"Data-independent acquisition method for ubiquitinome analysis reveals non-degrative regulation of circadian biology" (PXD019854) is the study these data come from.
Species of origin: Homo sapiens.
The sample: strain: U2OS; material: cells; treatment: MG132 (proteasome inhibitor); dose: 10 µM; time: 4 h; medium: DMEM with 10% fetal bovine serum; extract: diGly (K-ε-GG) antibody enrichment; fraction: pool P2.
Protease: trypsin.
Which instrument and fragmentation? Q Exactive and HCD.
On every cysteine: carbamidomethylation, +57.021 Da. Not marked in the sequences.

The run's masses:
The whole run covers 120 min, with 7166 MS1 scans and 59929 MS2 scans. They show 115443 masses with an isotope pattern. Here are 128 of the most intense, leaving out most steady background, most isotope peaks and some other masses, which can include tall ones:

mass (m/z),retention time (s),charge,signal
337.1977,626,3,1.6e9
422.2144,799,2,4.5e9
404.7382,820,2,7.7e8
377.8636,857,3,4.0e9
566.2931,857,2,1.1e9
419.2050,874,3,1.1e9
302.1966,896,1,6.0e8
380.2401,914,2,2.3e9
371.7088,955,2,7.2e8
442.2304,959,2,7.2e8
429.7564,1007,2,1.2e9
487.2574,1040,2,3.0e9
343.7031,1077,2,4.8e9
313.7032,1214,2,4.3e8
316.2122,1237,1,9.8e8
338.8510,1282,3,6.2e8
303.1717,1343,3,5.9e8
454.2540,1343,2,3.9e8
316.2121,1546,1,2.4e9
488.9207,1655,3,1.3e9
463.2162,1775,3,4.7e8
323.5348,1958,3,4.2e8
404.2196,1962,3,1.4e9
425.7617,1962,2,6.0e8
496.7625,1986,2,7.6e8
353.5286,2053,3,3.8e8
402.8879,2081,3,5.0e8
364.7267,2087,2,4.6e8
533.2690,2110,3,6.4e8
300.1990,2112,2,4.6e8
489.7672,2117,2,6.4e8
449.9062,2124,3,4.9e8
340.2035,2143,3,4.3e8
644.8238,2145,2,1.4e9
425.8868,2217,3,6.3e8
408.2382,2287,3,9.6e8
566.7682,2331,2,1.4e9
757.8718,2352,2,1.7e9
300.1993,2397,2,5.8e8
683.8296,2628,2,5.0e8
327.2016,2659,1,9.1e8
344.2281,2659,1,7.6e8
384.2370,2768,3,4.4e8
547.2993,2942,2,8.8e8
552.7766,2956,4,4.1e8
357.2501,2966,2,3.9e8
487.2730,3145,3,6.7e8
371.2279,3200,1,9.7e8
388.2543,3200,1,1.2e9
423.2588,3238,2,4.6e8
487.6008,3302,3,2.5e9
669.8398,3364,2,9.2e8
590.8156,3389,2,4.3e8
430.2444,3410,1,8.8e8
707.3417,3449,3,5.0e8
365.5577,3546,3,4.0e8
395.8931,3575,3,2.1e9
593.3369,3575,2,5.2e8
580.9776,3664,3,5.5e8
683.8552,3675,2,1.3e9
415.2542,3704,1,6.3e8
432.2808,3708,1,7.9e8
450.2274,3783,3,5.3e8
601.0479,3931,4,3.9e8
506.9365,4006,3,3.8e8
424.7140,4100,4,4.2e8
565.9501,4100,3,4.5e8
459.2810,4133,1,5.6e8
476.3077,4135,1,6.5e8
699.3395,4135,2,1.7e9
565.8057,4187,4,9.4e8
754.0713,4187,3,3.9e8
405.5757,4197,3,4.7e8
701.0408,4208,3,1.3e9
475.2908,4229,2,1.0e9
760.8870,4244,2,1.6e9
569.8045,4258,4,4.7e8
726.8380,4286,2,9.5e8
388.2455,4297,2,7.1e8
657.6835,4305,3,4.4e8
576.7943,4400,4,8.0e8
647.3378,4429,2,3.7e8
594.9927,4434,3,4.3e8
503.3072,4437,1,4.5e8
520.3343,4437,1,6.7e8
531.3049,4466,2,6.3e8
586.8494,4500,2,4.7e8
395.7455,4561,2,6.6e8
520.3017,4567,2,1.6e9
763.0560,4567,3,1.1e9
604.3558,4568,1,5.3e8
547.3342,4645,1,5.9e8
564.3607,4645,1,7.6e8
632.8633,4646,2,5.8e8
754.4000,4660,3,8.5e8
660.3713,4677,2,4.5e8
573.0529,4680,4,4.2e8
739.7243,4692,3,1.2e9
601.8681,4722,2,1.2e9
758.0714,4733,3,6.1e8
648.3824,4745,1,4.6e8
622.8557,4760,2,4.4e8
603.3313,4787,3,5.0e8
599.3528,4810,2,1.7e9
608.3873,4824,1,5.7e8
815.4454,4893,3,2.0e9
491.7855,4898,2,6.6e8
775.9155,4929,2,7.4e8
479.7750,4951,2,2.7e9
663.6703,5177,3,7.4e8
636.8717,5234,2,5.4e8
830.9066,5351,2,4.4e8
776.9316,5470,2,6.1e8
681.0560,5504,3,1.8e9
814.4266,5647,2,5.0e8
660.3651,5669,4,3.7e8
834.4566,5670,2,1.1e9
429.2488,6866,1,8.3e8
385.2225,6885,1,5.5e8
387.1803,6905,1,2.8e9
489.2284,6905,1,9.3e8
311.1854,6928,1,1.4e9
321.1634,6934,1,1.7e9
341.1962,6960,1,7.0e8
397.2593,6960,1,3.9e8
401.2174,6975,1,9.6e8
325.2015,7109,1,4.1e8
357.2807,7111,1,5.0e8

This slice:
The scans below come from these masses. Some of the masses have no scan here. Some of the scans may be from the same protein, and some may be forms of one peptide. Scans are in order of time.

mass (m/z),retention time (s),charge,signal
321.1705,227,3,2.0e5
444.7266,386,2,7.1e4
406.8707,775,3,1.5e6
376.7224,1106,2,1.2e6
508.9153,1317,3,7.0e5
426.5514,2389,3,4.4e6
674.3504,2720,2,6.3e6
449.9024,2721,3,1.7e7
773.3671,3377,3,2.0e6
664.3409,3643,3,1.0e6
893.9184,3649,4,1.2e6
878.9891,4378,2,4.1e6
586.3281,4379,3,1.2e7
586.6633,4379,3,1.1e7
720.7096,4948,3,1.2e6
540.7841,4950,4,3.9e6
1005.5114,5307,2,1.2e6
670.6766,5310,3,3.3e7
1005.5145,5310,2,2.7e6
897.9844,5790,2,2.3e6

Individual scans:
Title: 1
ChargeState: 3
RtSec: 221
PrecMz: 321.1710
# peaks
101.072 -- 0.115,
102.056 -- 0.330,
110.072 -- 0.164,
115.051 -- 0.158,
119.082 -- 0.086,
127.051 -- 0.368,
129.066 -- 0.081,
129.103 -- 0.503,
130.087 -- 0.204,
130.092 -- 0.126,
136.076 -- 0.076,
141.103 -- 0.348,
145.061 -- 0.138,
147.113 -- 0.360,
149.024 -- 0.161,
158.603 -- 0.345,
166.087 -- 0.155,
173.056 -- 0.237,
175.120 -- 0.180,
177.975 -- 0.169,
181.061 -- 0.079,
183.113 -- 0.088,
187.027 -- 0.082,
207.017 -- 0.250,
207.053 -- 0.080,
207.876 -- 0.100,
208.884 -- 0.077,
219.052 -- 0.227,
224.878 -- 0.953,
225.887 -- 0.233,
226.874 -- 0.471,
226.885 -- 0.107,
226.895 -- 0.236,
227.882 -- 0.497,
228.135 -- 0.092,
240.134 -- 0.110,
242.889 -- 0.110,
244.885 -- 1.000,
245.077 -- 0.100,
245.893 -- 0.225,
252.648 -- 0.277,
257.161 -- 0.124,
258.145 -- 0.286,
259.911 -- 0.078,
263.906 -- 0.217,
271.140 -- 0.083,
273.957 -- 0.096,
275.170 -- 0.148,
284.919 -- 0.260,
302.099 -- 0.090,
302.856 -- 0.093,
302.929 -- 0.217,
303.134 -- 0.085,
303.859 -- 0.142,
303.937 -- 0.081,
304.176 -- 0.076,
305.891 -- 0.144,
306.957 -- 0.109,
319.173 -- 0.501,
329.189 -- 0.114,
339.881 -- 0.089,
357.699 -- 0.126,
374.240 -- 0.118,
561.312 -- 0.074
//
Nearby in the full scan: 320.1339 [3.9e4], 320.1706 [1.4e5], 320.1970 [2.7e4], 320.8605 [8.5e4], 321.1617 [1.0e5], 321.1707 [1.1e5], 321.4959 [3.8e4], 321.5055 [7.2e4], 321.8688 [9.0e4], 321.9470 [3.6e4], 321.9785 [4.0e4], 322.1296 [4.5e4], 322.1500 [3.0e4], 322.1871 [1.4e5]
Sequence: TK[GG]EDVQK
ID confidence: 0.40
Not ruled out: something unlisted [0.60]
Source protein: DNA excision repair protein ERCC-6-like (ERCC6L, Q2NKX8), if the peptide is right
Ions assigned:
* 147.113 = y1
* 275.170 = y2
* 374.240 = y3
* 129.103 = y1-H2O
* 130.087 = y1-NH3
* 257.161 = y2-H2O
* 258.145 = y2-NH3
* 101.072 = imm. Q
* 102.056 = imm. E

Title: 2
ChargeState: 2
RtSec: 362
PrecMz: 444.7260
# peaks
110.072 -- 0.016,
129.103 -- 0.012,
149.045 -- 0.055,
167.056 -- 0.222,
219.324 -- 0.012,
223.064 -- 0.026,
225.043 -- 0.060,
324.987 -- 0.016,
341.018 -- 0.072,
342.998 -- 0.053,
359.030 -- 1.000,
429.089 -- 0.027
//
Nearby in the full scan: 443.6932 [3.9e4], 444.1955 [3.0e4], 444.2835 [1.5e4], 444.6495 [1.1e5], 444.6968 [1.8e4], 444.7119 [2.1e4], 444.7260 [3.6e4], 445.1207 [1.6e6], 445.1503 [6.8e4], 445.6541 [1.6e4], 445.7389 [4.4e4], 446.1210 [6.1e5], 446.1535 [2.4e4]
Sequence: [Gln->pyro-Glu]-QTTGEK[GG]K
ID confidence: 0.50
Not ruled out: [Gln->pyro-Glu]-QTTGEKK[GG] [0.10]; something unlisted [0.40]
These differ only in where the modification sits.
Source protein: DNA excision repair protein ERCC-6-like (ERCC6L, Q2NKX8), if the peptide is right
Ions assigned (best match):
* 129.103 = y1-H2O

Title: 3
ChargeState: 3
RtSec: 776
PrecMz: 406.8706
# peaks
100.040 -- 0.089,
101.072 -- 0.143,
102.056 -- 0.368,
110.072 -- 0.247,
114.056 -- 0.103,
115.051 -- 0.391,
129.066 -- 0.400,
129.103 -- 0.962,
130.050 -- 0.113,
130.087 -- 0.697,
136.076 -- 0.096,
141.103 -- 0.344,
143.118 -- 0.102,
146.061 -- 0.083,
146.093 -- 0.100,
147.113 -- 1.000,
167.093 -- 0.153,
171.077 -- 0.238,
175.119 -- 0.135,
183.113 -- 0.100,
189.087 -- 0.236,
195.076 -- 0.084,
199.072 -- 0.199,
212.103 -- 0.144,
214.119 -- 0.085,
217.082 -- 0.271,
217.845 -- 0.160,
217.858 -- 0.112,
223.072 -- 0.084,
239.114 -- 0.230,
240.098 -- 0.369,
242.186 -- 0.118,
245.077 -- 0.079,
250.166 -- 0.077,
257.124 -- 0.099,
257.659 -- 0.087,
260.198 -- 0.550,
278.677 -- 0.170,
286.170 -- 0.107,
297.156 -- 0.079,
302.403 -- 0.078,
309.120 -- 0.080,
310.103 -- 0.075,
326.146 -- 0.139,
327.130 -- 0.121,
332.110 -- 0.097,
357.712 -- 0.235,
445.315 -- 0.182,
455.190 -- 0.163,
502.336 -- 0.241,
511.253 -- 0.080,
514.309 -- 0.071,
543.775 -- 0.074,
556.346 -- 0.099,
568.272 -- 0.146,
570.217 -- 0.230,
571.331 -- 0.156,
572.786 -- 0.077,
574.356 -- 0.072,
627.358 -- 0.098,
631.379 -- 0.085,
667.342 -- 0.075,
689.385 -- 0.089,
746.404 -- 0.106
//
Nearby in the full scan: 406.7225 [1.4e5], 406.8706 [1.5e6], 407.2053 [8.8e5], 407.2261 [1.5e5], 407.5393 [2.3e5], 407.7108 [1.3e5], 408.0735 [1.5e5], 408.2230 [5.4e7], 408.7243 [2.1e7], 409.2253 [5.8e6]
Sequence: QQSEDEK[GG]LK
ID confidence: 0.99
Not ruled out: nothing close
Source protein: Ubiquitin carboxyl-terminal hydrolase 19 (USP19, O94966)
Ions assigned:
* 147.113 = y1
* 260.198 = y2
* 502.336 = y3
* 631.379 = y4
* 746.404 = y5
* 257.124 = b2
* 129.103 = y1-H2O
* 130.087 = y1-NH3
* 242.186 = y2-H2O
* 239.114 = b2-H2O
* 240.098 = b2-NH3
* 326.146 = b3-H2O
* 327.130 = b3-NH3
* 455.190 = b4-H2O
* 570.217 = b5-H2O
* 101.072 = a1
* 332.110 = int SED
* 102.056 = imm. E

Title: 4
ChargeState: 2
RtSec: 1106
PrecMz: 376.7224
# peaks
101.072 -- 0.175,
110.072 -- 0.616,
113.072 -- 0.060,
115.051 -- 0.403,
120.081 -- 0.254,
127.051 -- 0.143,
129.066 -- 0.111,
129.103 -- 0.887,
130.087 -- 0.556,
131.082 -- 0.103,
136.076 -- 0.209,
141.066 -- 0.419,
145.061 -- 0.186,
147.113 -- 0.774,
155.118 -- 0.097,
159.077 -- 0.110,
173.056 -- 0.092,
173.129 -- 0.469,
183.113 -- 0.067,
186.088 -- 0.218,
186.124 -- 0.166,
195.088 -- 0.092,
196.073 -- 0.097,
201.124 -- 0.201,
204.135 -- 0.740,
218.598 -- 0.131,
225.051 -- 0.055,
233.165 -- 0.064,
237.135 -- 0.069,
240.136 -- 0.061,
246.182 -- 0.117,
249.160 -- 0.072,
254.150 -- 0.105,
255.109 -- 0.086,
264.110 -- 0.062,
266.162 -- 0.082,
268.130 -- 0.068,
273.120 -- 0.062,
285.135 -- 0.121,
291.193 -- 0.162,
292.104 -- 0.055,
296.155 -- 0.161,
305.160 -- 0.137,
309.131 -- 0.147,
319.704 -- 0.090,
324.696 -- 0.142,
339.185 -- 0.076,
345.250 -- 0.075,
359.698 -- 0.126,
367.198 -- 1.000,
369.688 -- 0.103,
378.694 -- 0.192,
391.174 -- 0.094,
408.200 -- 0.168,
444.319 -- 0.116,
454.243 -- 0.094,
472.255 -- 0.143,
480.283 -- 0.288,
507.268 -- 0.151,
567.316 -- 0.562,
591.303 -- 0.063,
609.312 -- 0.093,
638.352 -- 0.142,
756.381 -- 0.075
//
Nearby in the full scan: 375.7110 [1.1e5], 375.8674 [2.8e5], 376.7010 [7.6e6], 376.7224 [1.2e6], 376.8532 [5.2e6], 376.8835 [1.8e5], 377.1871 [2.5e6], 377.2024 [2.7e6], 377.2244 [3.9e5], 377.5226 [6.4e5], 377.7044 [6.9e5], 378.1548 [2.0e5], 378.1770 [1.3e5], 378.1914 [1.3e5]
Sequence: NGHVVVK
ID confidence: 0.90
Not ruled out: nothing close
Source protein: Malectin (MLEC, Q14165)
Ions assigned:
* 147.113 = y1
* 246.182 = y2
* 345.250 = y3
* 444.319 = y4
* 291.193 = y5^2+
* 319.704 = y6^2+
* 309.131 = b3
* 408.200 = b4
* 507.268 = b5
* 129.103 = y1-H2O
* 130.087 = y1-NH3
* 292.104 = b3-NH3
* 391.174 = b4-NH3
* 110.072 = imm. H

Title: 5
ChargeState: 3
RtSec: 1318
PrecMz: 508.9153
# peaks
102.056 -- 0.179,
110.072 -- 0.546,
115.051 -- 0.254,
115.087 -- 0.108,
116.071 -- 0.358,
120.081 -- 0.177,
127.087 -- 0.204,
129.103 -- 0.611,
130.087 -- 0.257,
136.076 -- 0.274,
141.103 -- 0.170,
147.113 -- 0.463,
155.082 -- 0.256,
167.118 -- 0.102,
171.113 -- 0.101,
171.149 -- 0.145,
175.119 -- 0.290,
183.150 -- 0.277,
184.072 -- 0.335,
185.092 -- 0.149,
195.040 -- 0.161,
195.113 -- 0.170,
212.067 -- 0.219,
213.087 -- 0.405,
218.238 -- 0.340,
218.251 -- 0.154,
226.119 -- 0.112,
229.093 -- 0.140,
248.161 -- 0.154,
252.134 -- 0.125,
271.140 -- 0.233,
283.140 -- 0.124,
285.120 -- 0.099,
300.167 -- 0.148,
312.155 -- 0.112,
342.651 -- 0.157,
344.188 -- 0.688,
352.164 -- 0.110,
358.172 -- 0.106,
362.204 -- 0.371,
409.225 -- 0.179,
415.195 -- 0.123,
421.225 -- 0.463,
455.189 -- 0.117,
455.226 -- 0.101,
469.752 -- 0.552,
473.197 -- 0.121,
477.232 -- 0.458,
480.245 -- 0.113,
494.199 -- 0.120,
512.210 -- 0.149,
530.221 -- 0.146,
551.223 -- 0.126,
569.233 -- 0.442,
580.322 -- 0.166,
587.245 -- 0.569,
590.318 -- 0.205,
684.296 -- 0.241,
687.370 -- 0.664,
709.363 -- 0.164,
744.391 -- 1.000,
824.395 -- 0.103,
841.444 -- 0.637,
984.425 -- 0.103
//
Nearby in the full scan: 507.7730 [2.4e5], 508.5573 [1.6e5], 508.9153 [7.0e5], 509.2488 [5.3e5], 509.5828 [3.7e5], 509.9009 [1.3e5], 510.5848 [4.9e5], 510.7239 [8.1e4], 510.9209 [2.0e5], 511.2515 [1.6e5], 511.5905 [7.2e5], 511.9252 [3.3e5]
Sequence: GK[GG]DGDPPGPIDNTK
ID confidence: 0.99
Not ruled out: nothing close
Source protein: Ubiquitin carboxyl-terminal hydrolase 33 (USP33, Q8TEY7)
Ions assigned:
* 147.113 = y1
* 248.161 = y2
* 362.204 = y3
* 477.232 = y4
* 590.318 = y5
* 687.370 = y6
* 344.188 = y6^2+
* 744.391 = y7
* 841.444 = y8
* 421.225 = y8^2+
* 469.752 = y9^2+
* 300.167 = b2
* 415.195 = b3
* 587.245 = b5
* 684.296 = b6
* 342.651 = b6^2+
* 129.103 = y1-H2O
* 130.087 = y1-NH3
* 116.071 = y2-NH3^2+
* 283.140 = b2-NH3
* 455.189 = b4-NH3
* 569.233 = b5-H2O
* 285.120 = b5-H2O^2+
* 127.087 = int PG-CO
* 155.082 = int PG
* 167.118 = int PP-CO
* 185.092 = int DP-CO
* 195.113 = int PP
* 213.087 = int DP
* 252.134 = int PPG
* 358.172 = int K[GG]D
* 480.245 = int PGPID
* 530.221 = int K[GG]DGD

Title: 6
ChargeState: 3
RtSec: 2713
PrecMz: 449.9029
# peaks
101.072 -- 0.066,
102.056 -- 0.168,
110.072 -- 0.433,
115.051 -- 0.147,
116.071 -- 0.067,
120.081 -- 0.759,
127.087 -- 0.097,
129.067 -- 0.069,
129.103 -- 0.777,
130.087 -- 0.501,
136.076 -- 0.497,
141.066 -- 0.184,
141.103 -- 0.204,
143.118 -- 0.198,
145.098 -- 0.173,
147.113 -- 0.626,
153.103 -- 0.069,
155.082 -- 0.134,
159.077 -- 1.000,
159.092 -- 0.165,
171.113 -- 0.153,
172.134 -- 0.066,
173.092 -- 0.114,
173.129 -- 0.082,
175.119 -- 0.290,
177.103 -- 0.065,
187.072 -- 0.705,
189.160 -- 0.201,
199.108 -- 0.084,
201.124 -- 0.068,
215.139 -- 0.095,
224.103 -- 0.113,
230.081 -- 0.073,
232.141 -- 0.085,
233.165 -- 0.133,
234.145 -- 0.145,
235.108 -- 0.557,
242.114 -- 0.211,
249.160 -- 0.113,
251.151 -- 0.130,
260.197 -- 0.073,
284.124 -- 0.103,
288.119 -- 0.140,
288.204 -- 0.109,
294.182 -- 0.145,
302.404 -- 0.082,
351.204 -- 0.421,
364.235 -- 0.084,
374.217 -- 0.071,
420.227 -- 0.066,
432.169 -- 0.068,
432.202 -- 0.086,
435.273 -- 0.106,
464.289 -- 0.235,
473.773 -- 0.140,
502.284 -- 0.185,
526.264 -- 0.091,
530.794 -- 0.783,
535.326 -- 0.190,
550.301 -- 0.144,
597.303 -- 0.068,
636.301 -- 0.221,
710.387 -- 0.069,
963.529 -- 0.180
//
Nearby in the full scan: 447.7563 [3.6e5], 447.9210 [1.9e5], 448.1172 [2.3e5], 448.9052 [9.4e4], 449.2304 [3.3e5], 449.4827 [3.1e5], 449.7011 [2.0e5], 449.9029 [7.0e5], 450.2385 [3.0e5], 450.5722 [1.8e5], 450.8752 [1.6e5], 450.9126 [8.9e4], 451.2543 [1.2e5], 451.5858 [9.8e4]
Sequence: DATPGEK[GG]ALGFK
ID confidence: 0.99
Not ruled out: nothing close
Source protein: DNA excision repair protein ERCC-6-like (ERCC6L, Q2NKX8)
Ions assigned:
* 147.113 = y1
* 294.182 = y2
* 351.204 = y3
* 464.289 = y4
* 535.326 = y5
* 963.529 = y8
* 530.794 = y9^2+
* 187.072 = b2
* 288.119 = b3
* 129.103 = y1-H2O
* 130.087 = y1-NH3
* 159.077 = a2
* 127.087 = int PG-CO
* 143.118 = int LG-CO
* 145.098 = int AT-CO
* 155.082 = int PG
* 171.113 = int LG
* 173.092 = int AT
* 199.108 = int TP
* 284.124 = int PGE
* 526.264 = int PGEK[GG]
* 597.303 = int PGEK[GG]A
* 710.387 = int PGEK[GG]AL
* 102.056 = imm. E
* 120.081 = imm. F

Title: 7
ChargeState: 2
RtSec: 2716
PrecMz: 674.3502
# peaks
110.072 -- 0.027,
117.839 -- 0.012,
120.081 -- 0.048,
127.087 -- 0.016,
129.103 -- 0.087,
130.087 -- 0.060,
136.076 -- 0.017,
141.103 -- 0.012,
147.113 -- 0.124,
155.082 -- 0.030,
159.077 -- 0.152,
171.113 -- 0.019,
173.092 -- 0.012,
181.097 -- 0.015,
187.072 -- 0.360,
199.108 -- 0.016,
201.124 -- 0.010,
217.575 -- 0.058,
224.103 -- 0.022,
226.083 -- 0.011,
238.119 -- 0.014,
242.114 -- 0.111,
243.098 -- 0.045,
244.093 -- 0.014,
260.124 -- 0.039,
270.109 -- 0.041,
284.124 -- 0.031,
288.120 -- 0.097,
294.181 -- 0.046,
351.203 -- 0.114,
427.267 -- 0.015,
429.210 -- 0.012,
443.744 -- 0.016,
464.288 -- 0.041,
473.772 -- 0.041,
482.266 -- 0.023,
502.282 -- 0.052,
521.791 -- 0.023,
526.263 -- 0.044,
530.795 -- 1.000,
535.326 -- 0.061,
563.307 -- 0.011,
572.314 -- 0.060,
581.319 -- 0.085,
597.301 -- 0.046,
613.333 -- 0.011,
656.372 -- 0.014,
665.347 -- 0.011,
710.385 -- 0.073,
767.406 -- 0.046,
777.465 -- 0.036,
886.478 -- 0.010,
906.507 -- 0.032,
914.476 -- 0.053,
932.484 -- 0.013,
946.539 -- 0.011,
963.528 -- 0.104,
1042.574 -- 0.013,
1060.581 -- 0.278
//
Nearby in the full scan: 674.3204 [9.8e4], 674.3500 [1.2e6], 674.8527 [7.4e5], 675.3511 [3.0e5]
The same neutral mass as scan 6, at another charge and at about the same time. Recurring here: scan 6's b3, y1, y2, y3, y4, y5, y8 and y9^2+.
Sequence: DATPGEK[GG]ALGFK
ID confidence: 0.99
Not ruled out: nothing close
Source protein: DNA excision repair protein ERCC-6-like (ERCC6L, Q2NKX8)
Ions assigned:
* 147.113 = y1
* 294.181 = y2
* 351.203 = y3
* 464.288 = y4
* 535.326 = y5
* 777.465 = y6
* 906.507 = y7
* 963.528 = y8
* 482.266 = y8^2+
* 1060.581 = y9
* 530.795 = y9^2+
* 581.319 = y10^2+
* 187.072 = b2
* 288.120 = b3
* 129.103 = y1-H2O
* 130.087 = y1-NH3
* 1042.574 = y9-H2O
* 521.791 = y9-H2O^2+
* 572.314 = y10-H2O^2+
* 270.109 = b3-H2O
* 159.077 = a2
* 260.124 = a3
* 665.347 = prec-H2O^2+
* 127.087 = int PG-CO
* 155.082 = int PG
* 171.113 = int LG
* 173.092 = int AT
* 181.097 = int TP-H2O
* 199.108 = int TP
* 284.124 = int PGE
* 427.267 = int K[GG]AL
* 429.210 = int GEK[GG]
* 526.263 = int PGEK[GG]
* 597.301 = int PGEK[GG]A
* 710.385 = int PGEK[GG]AL
* 120.081 = imm. F

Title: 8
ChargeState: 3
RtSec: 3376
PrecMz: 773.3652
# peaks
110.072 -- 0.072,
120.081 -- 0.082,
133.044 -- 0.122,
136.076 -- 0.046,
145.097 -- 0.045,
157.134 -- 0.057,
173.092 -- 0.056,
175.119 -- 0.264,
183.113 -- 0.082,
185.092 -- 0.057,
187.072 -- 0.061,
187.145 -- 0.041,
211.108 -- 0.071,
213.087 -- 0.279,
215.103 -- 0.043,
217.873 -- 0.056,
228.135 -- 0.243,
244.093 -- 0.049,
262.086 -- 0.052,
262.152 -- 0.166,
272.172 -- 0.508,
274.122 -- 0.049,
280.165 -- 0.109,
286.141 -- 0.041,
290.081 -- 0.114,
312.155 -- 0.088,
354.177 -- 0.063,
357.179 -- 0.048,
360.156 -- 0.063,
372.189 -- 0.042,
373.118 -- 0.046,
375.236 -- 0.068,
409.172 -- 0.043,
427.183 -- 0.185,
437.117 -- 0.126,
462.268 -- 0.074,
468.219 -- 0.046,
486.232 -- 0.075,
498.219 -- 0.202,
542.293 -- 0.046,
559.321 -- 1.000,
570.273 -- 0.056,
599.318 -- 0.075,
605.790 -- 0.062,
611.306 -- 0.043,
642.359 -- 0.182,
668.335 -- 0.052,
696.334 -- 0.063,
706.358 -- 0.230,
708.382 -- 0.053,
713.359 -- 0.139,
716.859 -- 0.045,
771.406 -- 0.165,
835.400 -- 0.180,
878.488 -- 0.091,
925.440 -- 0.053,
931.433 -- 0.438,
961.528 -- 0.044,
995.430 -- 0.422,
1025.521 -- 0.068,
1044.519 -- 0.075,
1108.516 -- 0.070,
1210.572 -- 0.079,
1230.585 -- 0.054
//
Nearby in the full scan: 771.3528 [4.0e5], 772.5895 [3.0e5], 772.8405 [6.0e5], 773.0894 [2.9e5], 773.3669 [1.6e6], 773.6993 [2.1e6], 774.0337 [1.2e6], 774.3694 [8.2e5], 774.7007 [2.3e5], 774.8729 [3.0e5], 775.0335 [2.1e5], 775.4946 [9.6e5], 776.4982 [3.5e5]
Sequence: LNEK[GG]NPDVDAICEM[Oxidation]PSLSR
ID confidence: 0.99
Not ruled out: nothing close
Source protein: DNA excision repair protein ERCC-6-like (ERCC6L, Q2NKX8)
Ions assigned:
* 175.119 = y1
* 262.152 = y2
* 375.236 = y3
* 462.268 = y4
* 559.321 = y5
* 280.165 = y5^2+
* 706.358 = y6
* 835.400 = y7
* 995.430 = y8
* 498.219 = y8^2+
* 1108.516 = y9
* 228.135 = b2
* 357.179 = b3
* 599.318 = b4
* 713.359 = b5
* 925.440 = b7
* 570.273 = b9^2+
* 1210.572 = b10
* 605.790 = b10^2+
* 542.293 = y5-NH3
* 642.359 = y6-CH4SO
* 771.406 = y7-CH4SO
* 931.433 = y8-CH4SO
* 1044.519 = y9-CH4SO
* 1230.585 = y11-CH4SO
* 211.108 = b2-NH3
* 696.334 = b5-NH3
* 185.092 = int PS
* 187.072 = int DA
* 213.087 = int PD
* 215.103 = int DV
* 244.093 = int NE
* 262.086 = int CE-CO
* 274.122 = int IC
* 286.141 = int VDA
* 290.081 = int CE
* 312.155 = int PDV
* 354.177 = int EK[GG]-H2O
* 372.189 = int EK[GG]
* 427.183 = int PDVD
* 437.117 = int CEM[Oxidation]
* 468.219 = int NEK[GG]-H2O
* 486.232 = int NEK[GG]
* 611.306 = int PDVDAI
* 133.044 = imm. C(cam)

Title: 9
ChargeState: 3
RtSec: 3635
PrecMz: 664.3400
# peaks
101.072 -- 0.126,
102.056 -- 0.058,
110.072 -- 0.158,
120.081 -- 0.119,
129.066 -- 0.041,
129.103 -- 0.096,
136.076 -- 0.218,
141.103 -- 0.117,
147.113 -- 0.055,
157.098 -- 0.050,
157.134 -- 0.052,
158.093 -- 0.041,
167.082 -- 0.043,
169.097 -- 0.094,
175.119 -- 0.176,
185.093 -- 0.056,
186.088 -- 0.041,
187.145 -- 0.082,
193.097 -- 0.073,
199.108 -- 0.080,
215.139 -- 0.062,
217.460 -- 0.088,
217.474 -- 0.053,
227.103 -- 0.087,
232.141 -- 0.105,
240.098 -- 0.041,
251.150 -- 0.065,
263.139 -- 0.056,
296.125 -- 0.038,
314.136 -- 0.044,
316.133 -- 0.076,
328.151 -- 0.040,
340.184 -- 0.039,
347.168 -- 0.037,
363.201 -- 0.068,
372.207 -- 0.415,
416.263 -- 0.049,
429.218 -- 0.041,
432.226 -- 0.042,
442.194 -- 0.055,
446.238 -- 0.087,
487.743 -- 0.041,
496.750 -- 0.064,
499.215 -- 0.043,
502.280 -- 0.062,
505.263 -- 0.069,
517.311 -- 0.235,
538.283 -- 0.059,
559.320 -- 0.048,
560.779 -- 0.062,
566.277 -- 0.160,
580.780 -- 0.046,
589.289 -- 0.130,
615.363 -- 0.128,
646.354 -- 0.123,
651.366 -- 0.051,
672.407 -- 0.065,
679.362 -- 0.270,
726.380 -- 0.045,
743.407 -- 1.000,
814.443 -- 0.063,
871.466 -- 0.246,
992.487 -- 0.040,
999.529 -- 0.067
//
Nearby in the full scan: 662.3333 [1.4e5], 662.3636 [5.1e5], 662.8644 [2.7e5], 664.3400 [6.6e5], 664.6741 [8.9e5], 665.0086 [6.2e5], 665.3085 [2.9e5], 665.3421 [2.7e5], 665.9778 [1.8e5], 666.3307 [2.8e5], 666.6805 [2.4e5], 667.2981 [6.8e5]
Sequence: no reliable match

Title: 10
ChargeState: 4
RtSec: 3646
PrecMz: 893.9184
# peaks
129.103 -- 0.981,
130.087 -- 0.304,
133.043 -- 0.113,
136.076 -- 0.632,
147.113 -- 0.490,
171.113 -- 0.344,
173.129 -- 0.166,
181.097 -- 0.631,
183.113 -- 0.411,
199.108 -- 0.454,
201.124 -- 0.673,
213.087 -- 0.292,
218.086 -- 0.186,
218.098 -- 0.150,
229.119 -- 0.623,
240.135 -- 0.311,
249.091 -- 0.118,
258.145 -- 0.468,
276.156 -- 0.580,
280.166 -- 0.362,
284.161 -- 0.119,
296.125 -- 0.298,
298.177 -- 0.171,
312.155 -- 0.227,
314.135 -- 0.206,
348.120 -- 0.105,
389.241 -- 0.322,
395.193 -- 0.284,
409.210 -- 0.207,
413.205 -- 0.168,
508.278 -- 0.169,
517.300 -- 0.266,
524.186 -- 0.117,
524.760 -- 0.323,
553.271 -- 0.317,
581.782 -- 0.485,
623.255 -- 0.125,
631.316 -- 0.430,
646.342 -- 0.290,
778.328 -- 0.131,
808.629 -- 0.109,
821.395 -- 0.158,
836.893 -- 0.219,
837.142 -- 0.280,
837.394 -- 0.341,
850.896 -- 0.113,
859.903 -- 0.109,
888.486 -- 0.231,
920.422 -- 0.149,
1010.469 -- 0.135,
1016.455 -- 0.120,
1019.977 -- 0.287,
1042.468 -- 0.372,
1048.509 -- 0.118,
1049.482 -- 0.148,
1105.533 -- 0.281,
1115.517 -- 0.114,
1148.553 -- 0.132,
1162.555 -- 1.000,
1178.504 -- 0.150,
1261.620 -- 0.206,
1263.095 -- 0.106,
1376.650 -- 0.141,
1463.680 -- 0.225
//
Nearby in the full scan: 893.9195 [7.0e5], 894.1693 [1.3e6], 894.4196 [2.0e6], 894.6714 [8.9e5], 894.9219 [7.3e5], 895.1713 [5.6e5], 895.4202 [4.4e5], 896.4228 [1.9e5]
Sequence: IDPTVTM[Oxidation]M[Oxidation]QVEEKPDVTYSDVGGCK[GG]EQIEK
ID confidence: 0.99
Not ruled out: nothing close
Source protein: 26S proteasome regulatory subunit 7 (PSMC2, P35998)
Ions assigned:
* 147.113 = y1
* 276.156 = y2
* 389.241 = y3
* 517.300 = y4
* 646.342 = y5
* 888.486 = y6
* 1048.509 = y7
* 524.760 = y7^2+
* 1105.533 = y8
* 553.271 = y8^2+
* 1162.555 = y9
* 581.782 = y9^2+
* 1261.620 = y10
* 631.316 = y10^2+
* 1376.650 = y11
* 1463.680 = y12
* 1019.977 = y17^2+
* 1016.455 = y25^3+
* 1115.517 = y28^3+
* 836.893 = y28^4+
* 229.119 = b2
* 129.103 = y1-H2O
* 130.087 = y1-NH3
* 258.145 = y2-H2O
* 409.210 = b4-H2O
* 508.278 = b5-H2O
* 201.124 = a2
* 298.177 = a3
* 171.113 = int PT-CO
* 181.097 = int PT-H2O
* 199.108 = int PT
* 213.087 = int DP
* 249.091 = int TM[Oxidation]
* 296.125 = int DPT-H2O
* 312.155 = int PDV
* 314.135 = int DPT
* 413.205 = int DPTV
* 524.186 = int TM[Oxidation]M[Oxidation]Q
* 133.043 = imm. C(cam)
* 136.076 = imm. Y
* 837.142 = y28^4+ 13C
* 837.394 = y28^4+ 13C2

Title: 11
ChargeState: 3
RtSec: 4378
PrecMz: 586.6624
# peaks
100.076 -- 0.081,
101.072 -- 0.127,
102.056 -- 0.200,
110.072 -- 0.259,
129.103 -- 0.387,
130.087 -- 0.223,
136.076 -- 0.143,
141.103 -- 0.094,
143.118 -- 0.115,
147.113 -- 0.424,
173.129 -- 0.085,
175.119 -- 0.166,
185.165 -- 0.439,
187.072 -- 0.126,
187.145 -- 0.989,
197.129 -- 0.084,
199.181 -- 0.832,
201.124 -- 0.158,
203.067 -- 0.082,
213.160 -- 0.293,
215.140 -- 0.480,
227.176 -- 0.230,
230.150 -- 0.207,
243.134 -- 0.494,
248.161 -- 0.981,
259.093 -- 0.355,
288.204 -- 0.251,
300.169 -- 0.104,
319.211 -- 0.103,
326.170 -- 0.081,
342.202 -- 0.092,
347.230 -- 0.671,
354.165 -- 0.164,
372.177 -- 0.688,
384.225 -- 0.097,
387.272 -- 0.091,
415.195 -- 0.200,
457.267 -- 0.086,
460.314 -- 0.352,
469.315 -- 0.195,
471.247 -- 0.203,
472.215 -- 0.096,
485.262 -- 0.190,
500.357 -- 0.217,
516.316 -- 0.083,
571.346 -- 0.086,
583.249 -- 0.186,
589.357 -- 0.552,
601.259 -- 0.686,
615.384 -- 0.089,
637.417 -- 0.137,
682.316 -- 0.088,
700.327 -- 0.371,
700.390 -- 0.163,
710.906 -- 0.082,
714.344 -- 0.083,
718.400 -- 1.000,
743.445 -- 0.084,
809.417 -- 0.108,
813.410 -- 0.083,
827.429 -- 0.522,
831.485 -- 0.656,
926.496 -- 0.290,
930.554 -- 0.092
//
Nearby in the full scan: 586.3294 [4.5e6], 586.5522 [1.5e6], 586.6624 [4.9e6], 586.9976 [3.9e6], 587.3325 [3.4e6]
Sequence: LIK[GG]GDGEVLEEIVTK picked at isotope +1
ID confidence: 0.99
Not ruled out: nothing close
Source protein: ADP-ribosylation factor-like protein 6-interacting protein 4 (ARL6IP4, Q66PJ3)
Ions assigned:
* 147.113 = y1
* 248.161 = y2
* 347.230 = y3
* 460.314 = y4
* 589.357 = y5
* 718.400 = y6
* 831.485 = y7
* 930.554 = y8
* 227.176 = b2
* 469.315 = b3
* 827.429 = b7
* 926.496 = b8
* 129.103 = y1-H2O
* 130.087 = y1-NH3
* 230.150 = y2-H2O
* 571.346 = y5-H2O
* 700.390 = y6-H2O
* 457.267 = y8-NH3^2+
* 809.417 = b7-H2O
* 199.181 = a2
* 173.129 = int VT-CO
* 185.165 = int VL-CO
* 187.072 = int GE
* 201.124 = int VT
* 213.160 = int VL
* 215.140 = int LE-CO
* 243.134 = int LE
* 259.093 = int EE
* 300.169 = int K[GG]G
* 342.202 = int EVL
* 354.165 = int LEE-H2O
* 372.177 = int LEE
* 415.195 = int K[GG]GD
* 471.247 = int EVLE
* 472.215 = int K[GG]GDG
* 485.262 = int LEEI
* 102.056 = imm. E

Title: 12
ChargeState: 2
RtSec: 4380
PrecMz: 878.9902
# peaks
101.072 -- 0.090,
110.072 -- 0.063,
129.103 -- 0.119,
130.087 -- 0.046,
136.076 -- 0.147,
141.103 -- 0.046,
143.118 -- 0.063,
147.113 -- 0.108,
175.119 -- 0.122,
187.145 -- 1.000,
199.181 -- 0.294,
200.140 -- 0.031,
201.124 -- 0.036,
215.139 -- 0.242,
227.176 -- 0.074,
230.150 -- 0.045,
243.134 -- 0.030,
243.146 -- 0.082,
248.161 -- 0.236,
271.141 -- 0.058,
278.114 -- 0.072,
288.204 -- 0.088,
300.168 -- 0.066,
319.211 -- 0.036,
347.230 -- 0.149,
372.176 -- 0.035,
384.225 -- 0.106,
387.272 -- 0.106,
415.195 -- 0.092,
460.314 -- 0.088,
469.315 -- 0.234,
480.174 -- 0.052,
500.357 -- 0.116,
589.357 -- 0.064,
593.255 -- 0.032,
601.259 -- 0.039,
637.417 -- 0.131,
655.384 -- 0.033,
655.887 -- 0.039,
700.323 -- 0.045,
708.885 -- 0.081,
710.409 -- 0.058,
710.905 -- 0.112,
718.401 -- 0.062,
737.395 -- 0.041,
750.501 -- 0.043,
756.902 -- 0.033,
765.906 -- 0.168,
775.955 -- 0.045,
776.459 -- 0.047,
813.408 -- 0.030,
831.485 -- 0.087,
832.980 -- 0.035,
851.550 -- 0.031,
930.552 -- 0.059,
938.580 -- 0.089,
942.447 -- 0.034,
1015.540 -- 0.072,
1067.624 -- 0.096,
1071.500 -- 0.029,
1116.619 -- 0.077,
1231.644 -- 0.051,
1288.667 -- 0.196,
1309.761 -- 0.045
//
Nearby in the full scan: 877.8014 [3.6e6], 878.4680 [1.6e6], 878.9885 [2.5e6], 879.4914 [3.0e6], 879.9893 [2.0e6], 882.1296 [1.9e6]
Sequence: LIK[GG]GDGEVLEEIVTK
ID confidence: 0.99
Not ruled out: nothing close
Source protein: ADP-ribosylation factor-like protein 6-interacting protein 4 (ARL6IP4, Q66PJ3)
Ions assigned:
* 147.113 = y1
* 248.161 = y2
* 347.230 = y3
* 460.314 = y4
* 589.357 = y5
* 718.401 = y6
* 831.485 = y7
* 930.552 = y8
* 1116.619 = y10
* 1231.644 = y11
* 1288.667 = y12
* 765.906 = y13^2+
* 227.176 = b2
* 469.315 = b3
* 129.103 = y1-H2O
* 130.087 = y1-NH3
* 230.150 = y2-H2O
* 756.902 = y13-H2O^2+
* 199.181 = a2
* 372.176 = int LEE
* 415.195 = int K[GG]GD

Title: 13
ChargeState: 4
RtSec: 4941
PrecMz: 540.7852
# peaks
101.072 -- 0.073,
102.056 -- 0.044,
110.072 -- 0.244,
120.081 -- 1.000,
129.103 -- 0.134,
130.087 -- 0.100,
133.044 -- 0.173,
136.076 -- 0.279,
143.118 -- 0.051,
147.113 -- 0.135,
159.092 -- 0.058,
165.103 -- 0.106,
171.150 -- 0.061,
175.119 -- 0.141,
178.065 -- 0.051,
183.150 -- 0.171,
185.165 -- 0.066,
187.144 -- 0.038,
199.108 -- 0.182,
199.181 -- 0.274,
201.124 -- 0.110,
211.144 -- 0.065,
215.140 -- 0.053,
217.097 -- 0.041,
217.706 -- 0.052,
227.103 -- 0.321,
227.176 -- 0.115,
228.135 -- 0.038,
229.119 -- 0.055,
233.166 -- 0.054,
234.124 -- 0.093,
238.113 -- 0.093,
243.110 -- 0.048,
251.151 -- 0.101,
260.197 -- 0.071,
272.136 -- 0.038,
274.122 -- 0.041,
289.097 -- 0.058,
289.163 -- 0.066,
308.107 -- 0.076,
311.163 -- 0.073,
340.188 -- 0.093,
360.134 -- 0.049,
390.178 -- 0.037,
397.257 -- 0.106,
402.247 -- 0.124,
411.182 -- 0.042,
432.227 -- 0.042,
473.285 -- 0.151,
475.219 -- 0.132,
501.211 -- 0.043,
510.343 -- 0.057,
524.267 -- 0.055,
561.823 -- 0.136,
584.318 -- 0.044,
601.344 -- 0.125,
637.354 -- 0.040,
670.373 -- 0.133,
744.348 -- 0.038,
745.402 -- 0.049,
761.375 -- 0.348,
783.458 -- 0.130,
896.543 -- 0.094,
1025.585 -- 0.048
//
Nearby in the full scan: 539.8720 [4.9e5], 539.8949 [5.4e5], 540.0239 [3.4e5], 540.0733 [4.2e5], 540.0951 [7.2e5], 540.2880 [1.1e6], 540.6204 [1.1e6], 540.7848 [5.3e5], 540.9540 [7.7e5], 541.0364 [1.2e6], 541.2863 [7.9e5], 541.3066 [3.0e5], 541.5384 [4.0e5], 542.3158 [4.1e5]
Sequence: FCK[GG]VQNFPEILCIHLK
ID confidence: 0.99
Not ruled out: nothing close
Source protein: Ubiquitin carboxyl-terminal hydrolase 33 (USP33, Q8TEY7)
Ions assigned:
* 147.113 = y1
* 260.197 = y2
* 397.257 = y3
* 510.343 = y4
* 670.373 = y5
* 783.458 = y6
* 896.543 = y7
* 1025.585 = y8
* 561.823 = y9^2+
* 308.107 = b2
* 129.103 = y1-H2O
* 130.087 = y1-NH3
* 340.188 = int PEI
* 390.178 = int QNF
* 411.182 = int CIH
* 524.267 = int LCIH
* 584.318 = int K[GG]VQN
* 101.072 = imm. Q
* 102.056 = imm. E
* 110.072 = imm. H
* 120.081 = imm. F
* 133.044 = imm. C(cam)

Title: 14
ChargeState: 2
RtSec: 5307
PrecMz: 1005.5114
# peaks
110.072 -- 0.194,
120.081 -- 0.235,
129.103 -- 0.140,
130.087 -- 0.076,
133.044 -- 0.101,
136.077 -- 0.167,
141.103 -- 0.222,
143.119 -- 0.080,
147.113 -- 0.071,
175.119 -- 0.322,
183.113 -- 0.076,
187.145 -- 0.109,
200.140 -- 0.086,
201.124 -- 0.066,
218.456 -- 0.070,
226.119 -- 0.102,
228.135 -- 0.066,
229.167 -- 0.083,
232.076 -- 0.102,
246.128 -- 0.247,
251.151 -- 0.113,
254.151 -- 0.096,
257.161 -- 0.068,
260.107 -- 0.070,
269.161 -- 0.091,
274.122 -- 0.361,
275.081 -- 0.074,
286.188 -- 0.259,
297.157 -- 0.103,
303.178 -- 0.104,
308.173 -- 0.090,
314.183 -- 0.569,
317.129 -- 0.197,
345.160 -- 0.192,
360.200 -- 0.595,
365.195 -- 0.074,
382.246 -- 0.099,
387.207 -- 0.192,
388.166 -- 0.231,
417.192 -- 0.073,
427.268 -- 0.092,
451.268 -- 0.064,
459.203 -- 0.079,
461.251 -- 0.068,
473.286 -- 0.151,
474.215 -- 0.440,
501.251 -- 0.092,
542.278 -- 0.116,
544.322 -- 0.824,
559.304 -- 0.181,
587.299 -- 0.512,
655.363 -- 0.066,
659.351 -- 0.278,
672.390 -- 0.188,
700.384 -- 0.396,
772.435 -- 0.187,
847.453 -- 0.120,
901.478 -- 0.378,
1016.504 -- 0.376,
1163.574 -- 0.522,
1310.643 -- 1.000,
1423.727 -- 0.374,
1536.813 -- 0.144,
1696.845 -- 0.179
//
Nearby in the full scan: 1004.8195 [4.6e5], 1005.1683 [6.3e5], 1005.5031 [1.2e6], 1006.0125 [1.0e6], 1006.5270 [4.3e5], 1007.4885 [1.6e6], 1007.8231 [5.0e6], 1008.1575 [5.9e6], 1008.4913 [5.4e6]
Sequence: K[GG]ACLIFFDEIDAIGGAR
ID confidence: 0.99
Not ruled out: nothing close
Source protein: 26S proteasome regulatory subunit 7 (PSMC2, P35998)
Ions assigned:
* 175.119 = y1
* 303.178 = y3
* 360.200 = y4
* 473.286 = y5
* 544.322 = y6
* 659.351 = y7
* 772.435 = y8
* 901.478 = y9
* 1016.504 = y10
* 1163.574 = y11
* 1310.643 = y12
* 1423.727 = y13
* 1536.813 = y14
* 1696.845 = y15
* 314.183 = b2
* 474.215 = b3
* 587.299 = b4
* 700.384 = b5
* 847.453 = b6
* 297.157 = b2-NH3
* 286.188 = a2
* 559.304 = a4
* 672.390 = a5
* 228.135 = int IGG
* 232.076 = int AC
* 246.128 = int CL-CO
* 274.122 = int CL
* 345.160 = int ACL
* 387.207 = int CLI
* 120.081 = imm. F
* 133.044 = imm. C(cam)

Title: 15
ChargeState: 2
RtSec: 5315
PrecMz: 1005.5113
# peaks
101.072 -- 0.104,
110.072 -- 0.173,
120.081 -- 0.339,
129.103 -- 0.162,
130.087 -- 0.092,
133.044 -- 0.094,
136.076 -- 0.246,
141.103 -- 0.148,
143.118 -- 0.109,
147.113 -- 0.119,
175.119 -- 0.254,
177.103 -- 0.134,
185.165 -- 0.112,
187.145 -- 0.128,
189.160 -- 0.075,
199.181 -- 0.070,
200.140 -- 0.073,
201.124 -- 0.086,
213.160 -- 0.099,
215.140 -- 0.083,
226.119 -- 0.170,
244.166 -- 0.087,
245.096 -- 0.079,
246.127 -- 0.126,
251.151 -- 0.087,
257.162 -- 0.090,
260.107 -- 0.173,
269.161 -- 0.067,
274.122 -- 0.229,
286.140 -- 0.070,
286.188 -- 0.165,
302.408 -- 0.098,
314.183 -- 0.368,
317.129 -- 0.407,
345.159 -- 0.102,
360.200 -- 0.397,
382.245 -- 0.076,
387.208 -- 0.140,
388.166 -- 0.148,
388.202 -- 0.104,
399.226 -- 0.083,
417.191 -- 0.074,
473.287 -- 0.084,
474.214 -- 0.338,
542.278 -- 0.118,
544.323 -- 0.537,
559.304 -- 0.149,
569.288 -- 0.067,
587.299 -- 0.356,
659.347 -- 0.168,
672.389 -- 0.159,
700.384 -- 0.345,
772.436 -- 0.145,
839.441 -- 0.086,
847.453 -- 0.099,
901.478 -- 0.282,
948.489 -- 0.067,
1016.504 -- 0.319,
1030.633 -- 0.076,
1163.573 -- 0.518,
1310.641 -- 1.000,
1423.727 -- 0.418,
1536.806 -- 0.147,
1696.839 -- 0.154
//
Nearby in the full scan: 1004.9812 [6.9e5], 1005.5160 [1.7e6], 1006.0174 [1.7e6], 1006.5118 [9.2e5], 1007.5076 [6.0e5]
Same precursor as scan 14 and at about the same time. The peaks in common include that scan's y8, y9, y10, y11, y12, y13, y14 and y15.
Sequence: K[GG]ACLIFFDEIDAIGGAR
ID confidence: 0.99
Not ruled out: nothing close
Source protein: 26S proteasome regulatory subunit 7 (PSMC2, P35998)
Ions assigned:
* 175.119 = y1
* 360.200 = y4
* 473.287 = y5
* 544.323 = y6
* 659.347 = y7
* 772.436 = y8
* 901.478 = y9
* 1016.504 = y10
* 1163.573 = y11
* 1310.641 = y12
* 1423.727 = y13
* 1536.806 = y14
* 1696.839 = y15
* 314.183 = b2
* 474.214 = b3
* 587.299 = b4
* 700.384 = b5
* 847.453 = b6
* 569.288 = b4-H2O
* 286.188 = a2
* 559.304 = a4
* 672.389 = a5
* 246.127 = int CL-CO
* 274.122 = int CL
* 345.159 = int ACL
* 387.208 = int CLI
* 120.081 = imm. F
* 133.044 = imm. C(cam)

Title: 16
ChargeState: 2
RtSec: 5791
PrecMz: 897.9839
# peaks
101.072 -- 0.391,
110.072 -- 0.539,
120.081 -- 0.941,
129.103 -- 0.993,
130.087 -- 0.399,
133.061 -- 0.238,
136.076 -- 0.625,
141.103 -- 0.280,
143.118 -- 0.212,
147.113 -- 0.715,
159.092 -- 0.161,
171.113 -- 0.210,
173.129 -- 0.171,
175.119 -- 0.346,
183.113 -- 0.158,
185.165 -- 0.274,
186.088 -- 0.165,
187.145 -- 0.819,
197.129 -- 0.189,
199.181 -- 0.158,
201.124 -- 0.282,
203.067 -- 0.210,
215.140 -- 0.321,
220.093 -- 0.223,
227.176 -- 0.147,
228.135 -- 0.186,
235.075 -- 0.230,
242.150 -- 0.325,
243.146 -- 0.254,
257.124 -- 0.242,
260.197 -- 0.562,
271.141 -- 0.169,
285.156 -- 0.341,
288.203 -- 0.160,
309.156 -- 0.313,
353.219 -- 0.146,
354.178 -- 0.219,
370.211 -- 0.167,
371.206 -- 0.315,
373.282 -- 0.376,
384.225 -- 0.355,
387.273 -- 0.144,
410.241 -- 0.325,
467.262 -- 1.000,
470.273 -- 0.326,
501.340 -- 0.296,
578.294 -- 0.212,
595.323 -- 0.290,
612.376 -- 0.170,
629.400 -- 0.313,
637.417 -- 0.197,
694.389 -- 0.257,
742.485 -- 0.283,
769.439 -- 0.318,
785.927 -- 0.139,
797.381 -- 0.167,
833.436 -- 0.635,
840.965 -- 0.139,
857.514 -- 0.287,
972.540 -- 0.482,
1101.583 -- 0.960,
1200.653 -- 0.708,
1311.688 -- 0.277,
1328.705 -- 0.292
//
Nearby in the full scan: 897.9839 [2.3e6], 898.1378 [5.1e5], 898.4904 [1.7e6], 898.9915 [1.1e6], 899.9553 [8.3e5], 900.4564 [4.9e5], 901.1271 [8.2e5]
Sequence: [Gln->pyro-Glu]-QIK[GG]QVEDDIQQLLK
ID confidence: 0.99
Not ruled out: nothing close
Source protein: 26S proteasome regulatory subunit 7 (PSMC2, P35998)
Ions assigned:
* 147.113 = y1
* 260.197 = y2
* 373.282 = y3
* 501.340 = y4
* 629.400 = y5
* 742.485 = y6
* 857.514 = y7
* 972.540 = y8
* 1101.583 = y9
* 1200.653 = y10
* 1328.705 = y11
* 785.927 = y12^2+
* 467.262 = b3
* 595.323 = b4
* 694.389 = b5
* 129.103 = y1-H2O
* 130.087 = y1-NH3
* 612.376 = y5-NH3
* 1311.688 = y11-NH3
* 578.294 = b4-NH3
* 197.129 = a2
* 370.211 = int IQQ
* 470.273 = int K[GG]QV
* 101.072 = imm. Q

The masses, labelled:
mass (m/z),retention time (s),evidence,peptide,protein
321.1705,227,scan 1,TK[GG]EDVQK (only a guess),"ERCC6L, if the peptide is right"
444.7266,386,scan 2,[Gln->pyro-Glu]-QTTGEK[GG]K (uncertain),"ERCC6L, if the peptide is right"
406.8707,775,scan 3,QQSEDEK[GG]LK,USP19
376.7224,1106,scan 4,NGHVVVK,MLEC
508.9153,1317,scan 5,GK[GG]DGDPPGPIDNTK,USP33
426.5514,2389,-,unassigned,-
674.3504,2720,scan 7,DATPGEK[GG]ALGFK,ERCC6L
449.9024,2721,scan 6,DATPGEK[GG]ALGFK,ERCC6L
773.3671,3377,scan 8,LNEK[GG]NPDVDAICEM[Oxidation]PSLSR,ERCC6L
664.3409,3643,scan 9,unassigned,-
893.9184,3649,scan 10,IDPTVTM[Oxidation]M[Oxidation]QVEEKPDVTYSDVGGCK[GG]EQIEK,PSMC2
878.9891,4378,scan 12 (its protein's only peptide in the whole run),LIK[GG]GDGEVLEEIVTK,ARL6IP4 (rests on one peptide)
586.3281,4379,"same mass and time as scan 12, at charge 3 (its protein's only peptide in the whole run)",LIK[GG]GDGEVLEEIVTK,ARL6IP4 (rests on one peptide)
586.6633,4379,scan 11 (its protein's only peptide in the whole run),LIK[GG]GDGEVLEEIVTK picked at isotope +1,ARL6IP4 (rests on one peptide)
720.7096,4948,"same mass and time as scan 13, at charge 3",FCK[GG]VQNFPEILCIHLK,USP33
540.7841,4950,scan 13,FCK[GG]VQNFPEILCIHLK,USP33
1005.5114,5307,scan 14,K[GG]ACLIFFDEIDAIGGAR,PSMC2
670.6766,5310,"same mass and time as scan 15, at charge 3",K[GG]ACLIFFDEIDAIGGAR,PSMC2
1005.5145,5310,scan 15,K[GG]ACLIFFDEIDAIGGAR,PSMC2
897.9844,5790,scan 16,[Gln->pyro-Glu]-QIK[GG]QVEDDIQQLLK,PSMC2

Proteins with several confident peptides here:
- Scans 5 and 13: 2 peptides of Ubiquitin carboxyl-terminal hydrolase 33 (USP33, Q8TEY7). These scans cover residues 602-617 and 864-877 of its 942 residues.
- Scans 6, 7 and 8: 2 peptides of DNA excision repair protein ERCC-6-like (ERCC6L, Q2NKX8). These scans cover residues 301-312 and 345-363 of its 1250 residues. Scans 1 and 2 may belong here too.
- Scans 10, 14, 15 and 16: 3 peptides of 26S proteasome regulatory subunit 7 (PSMC2, P35998). These scans cover residues 44-57, 157-186 and 268-284 of its 433 residues.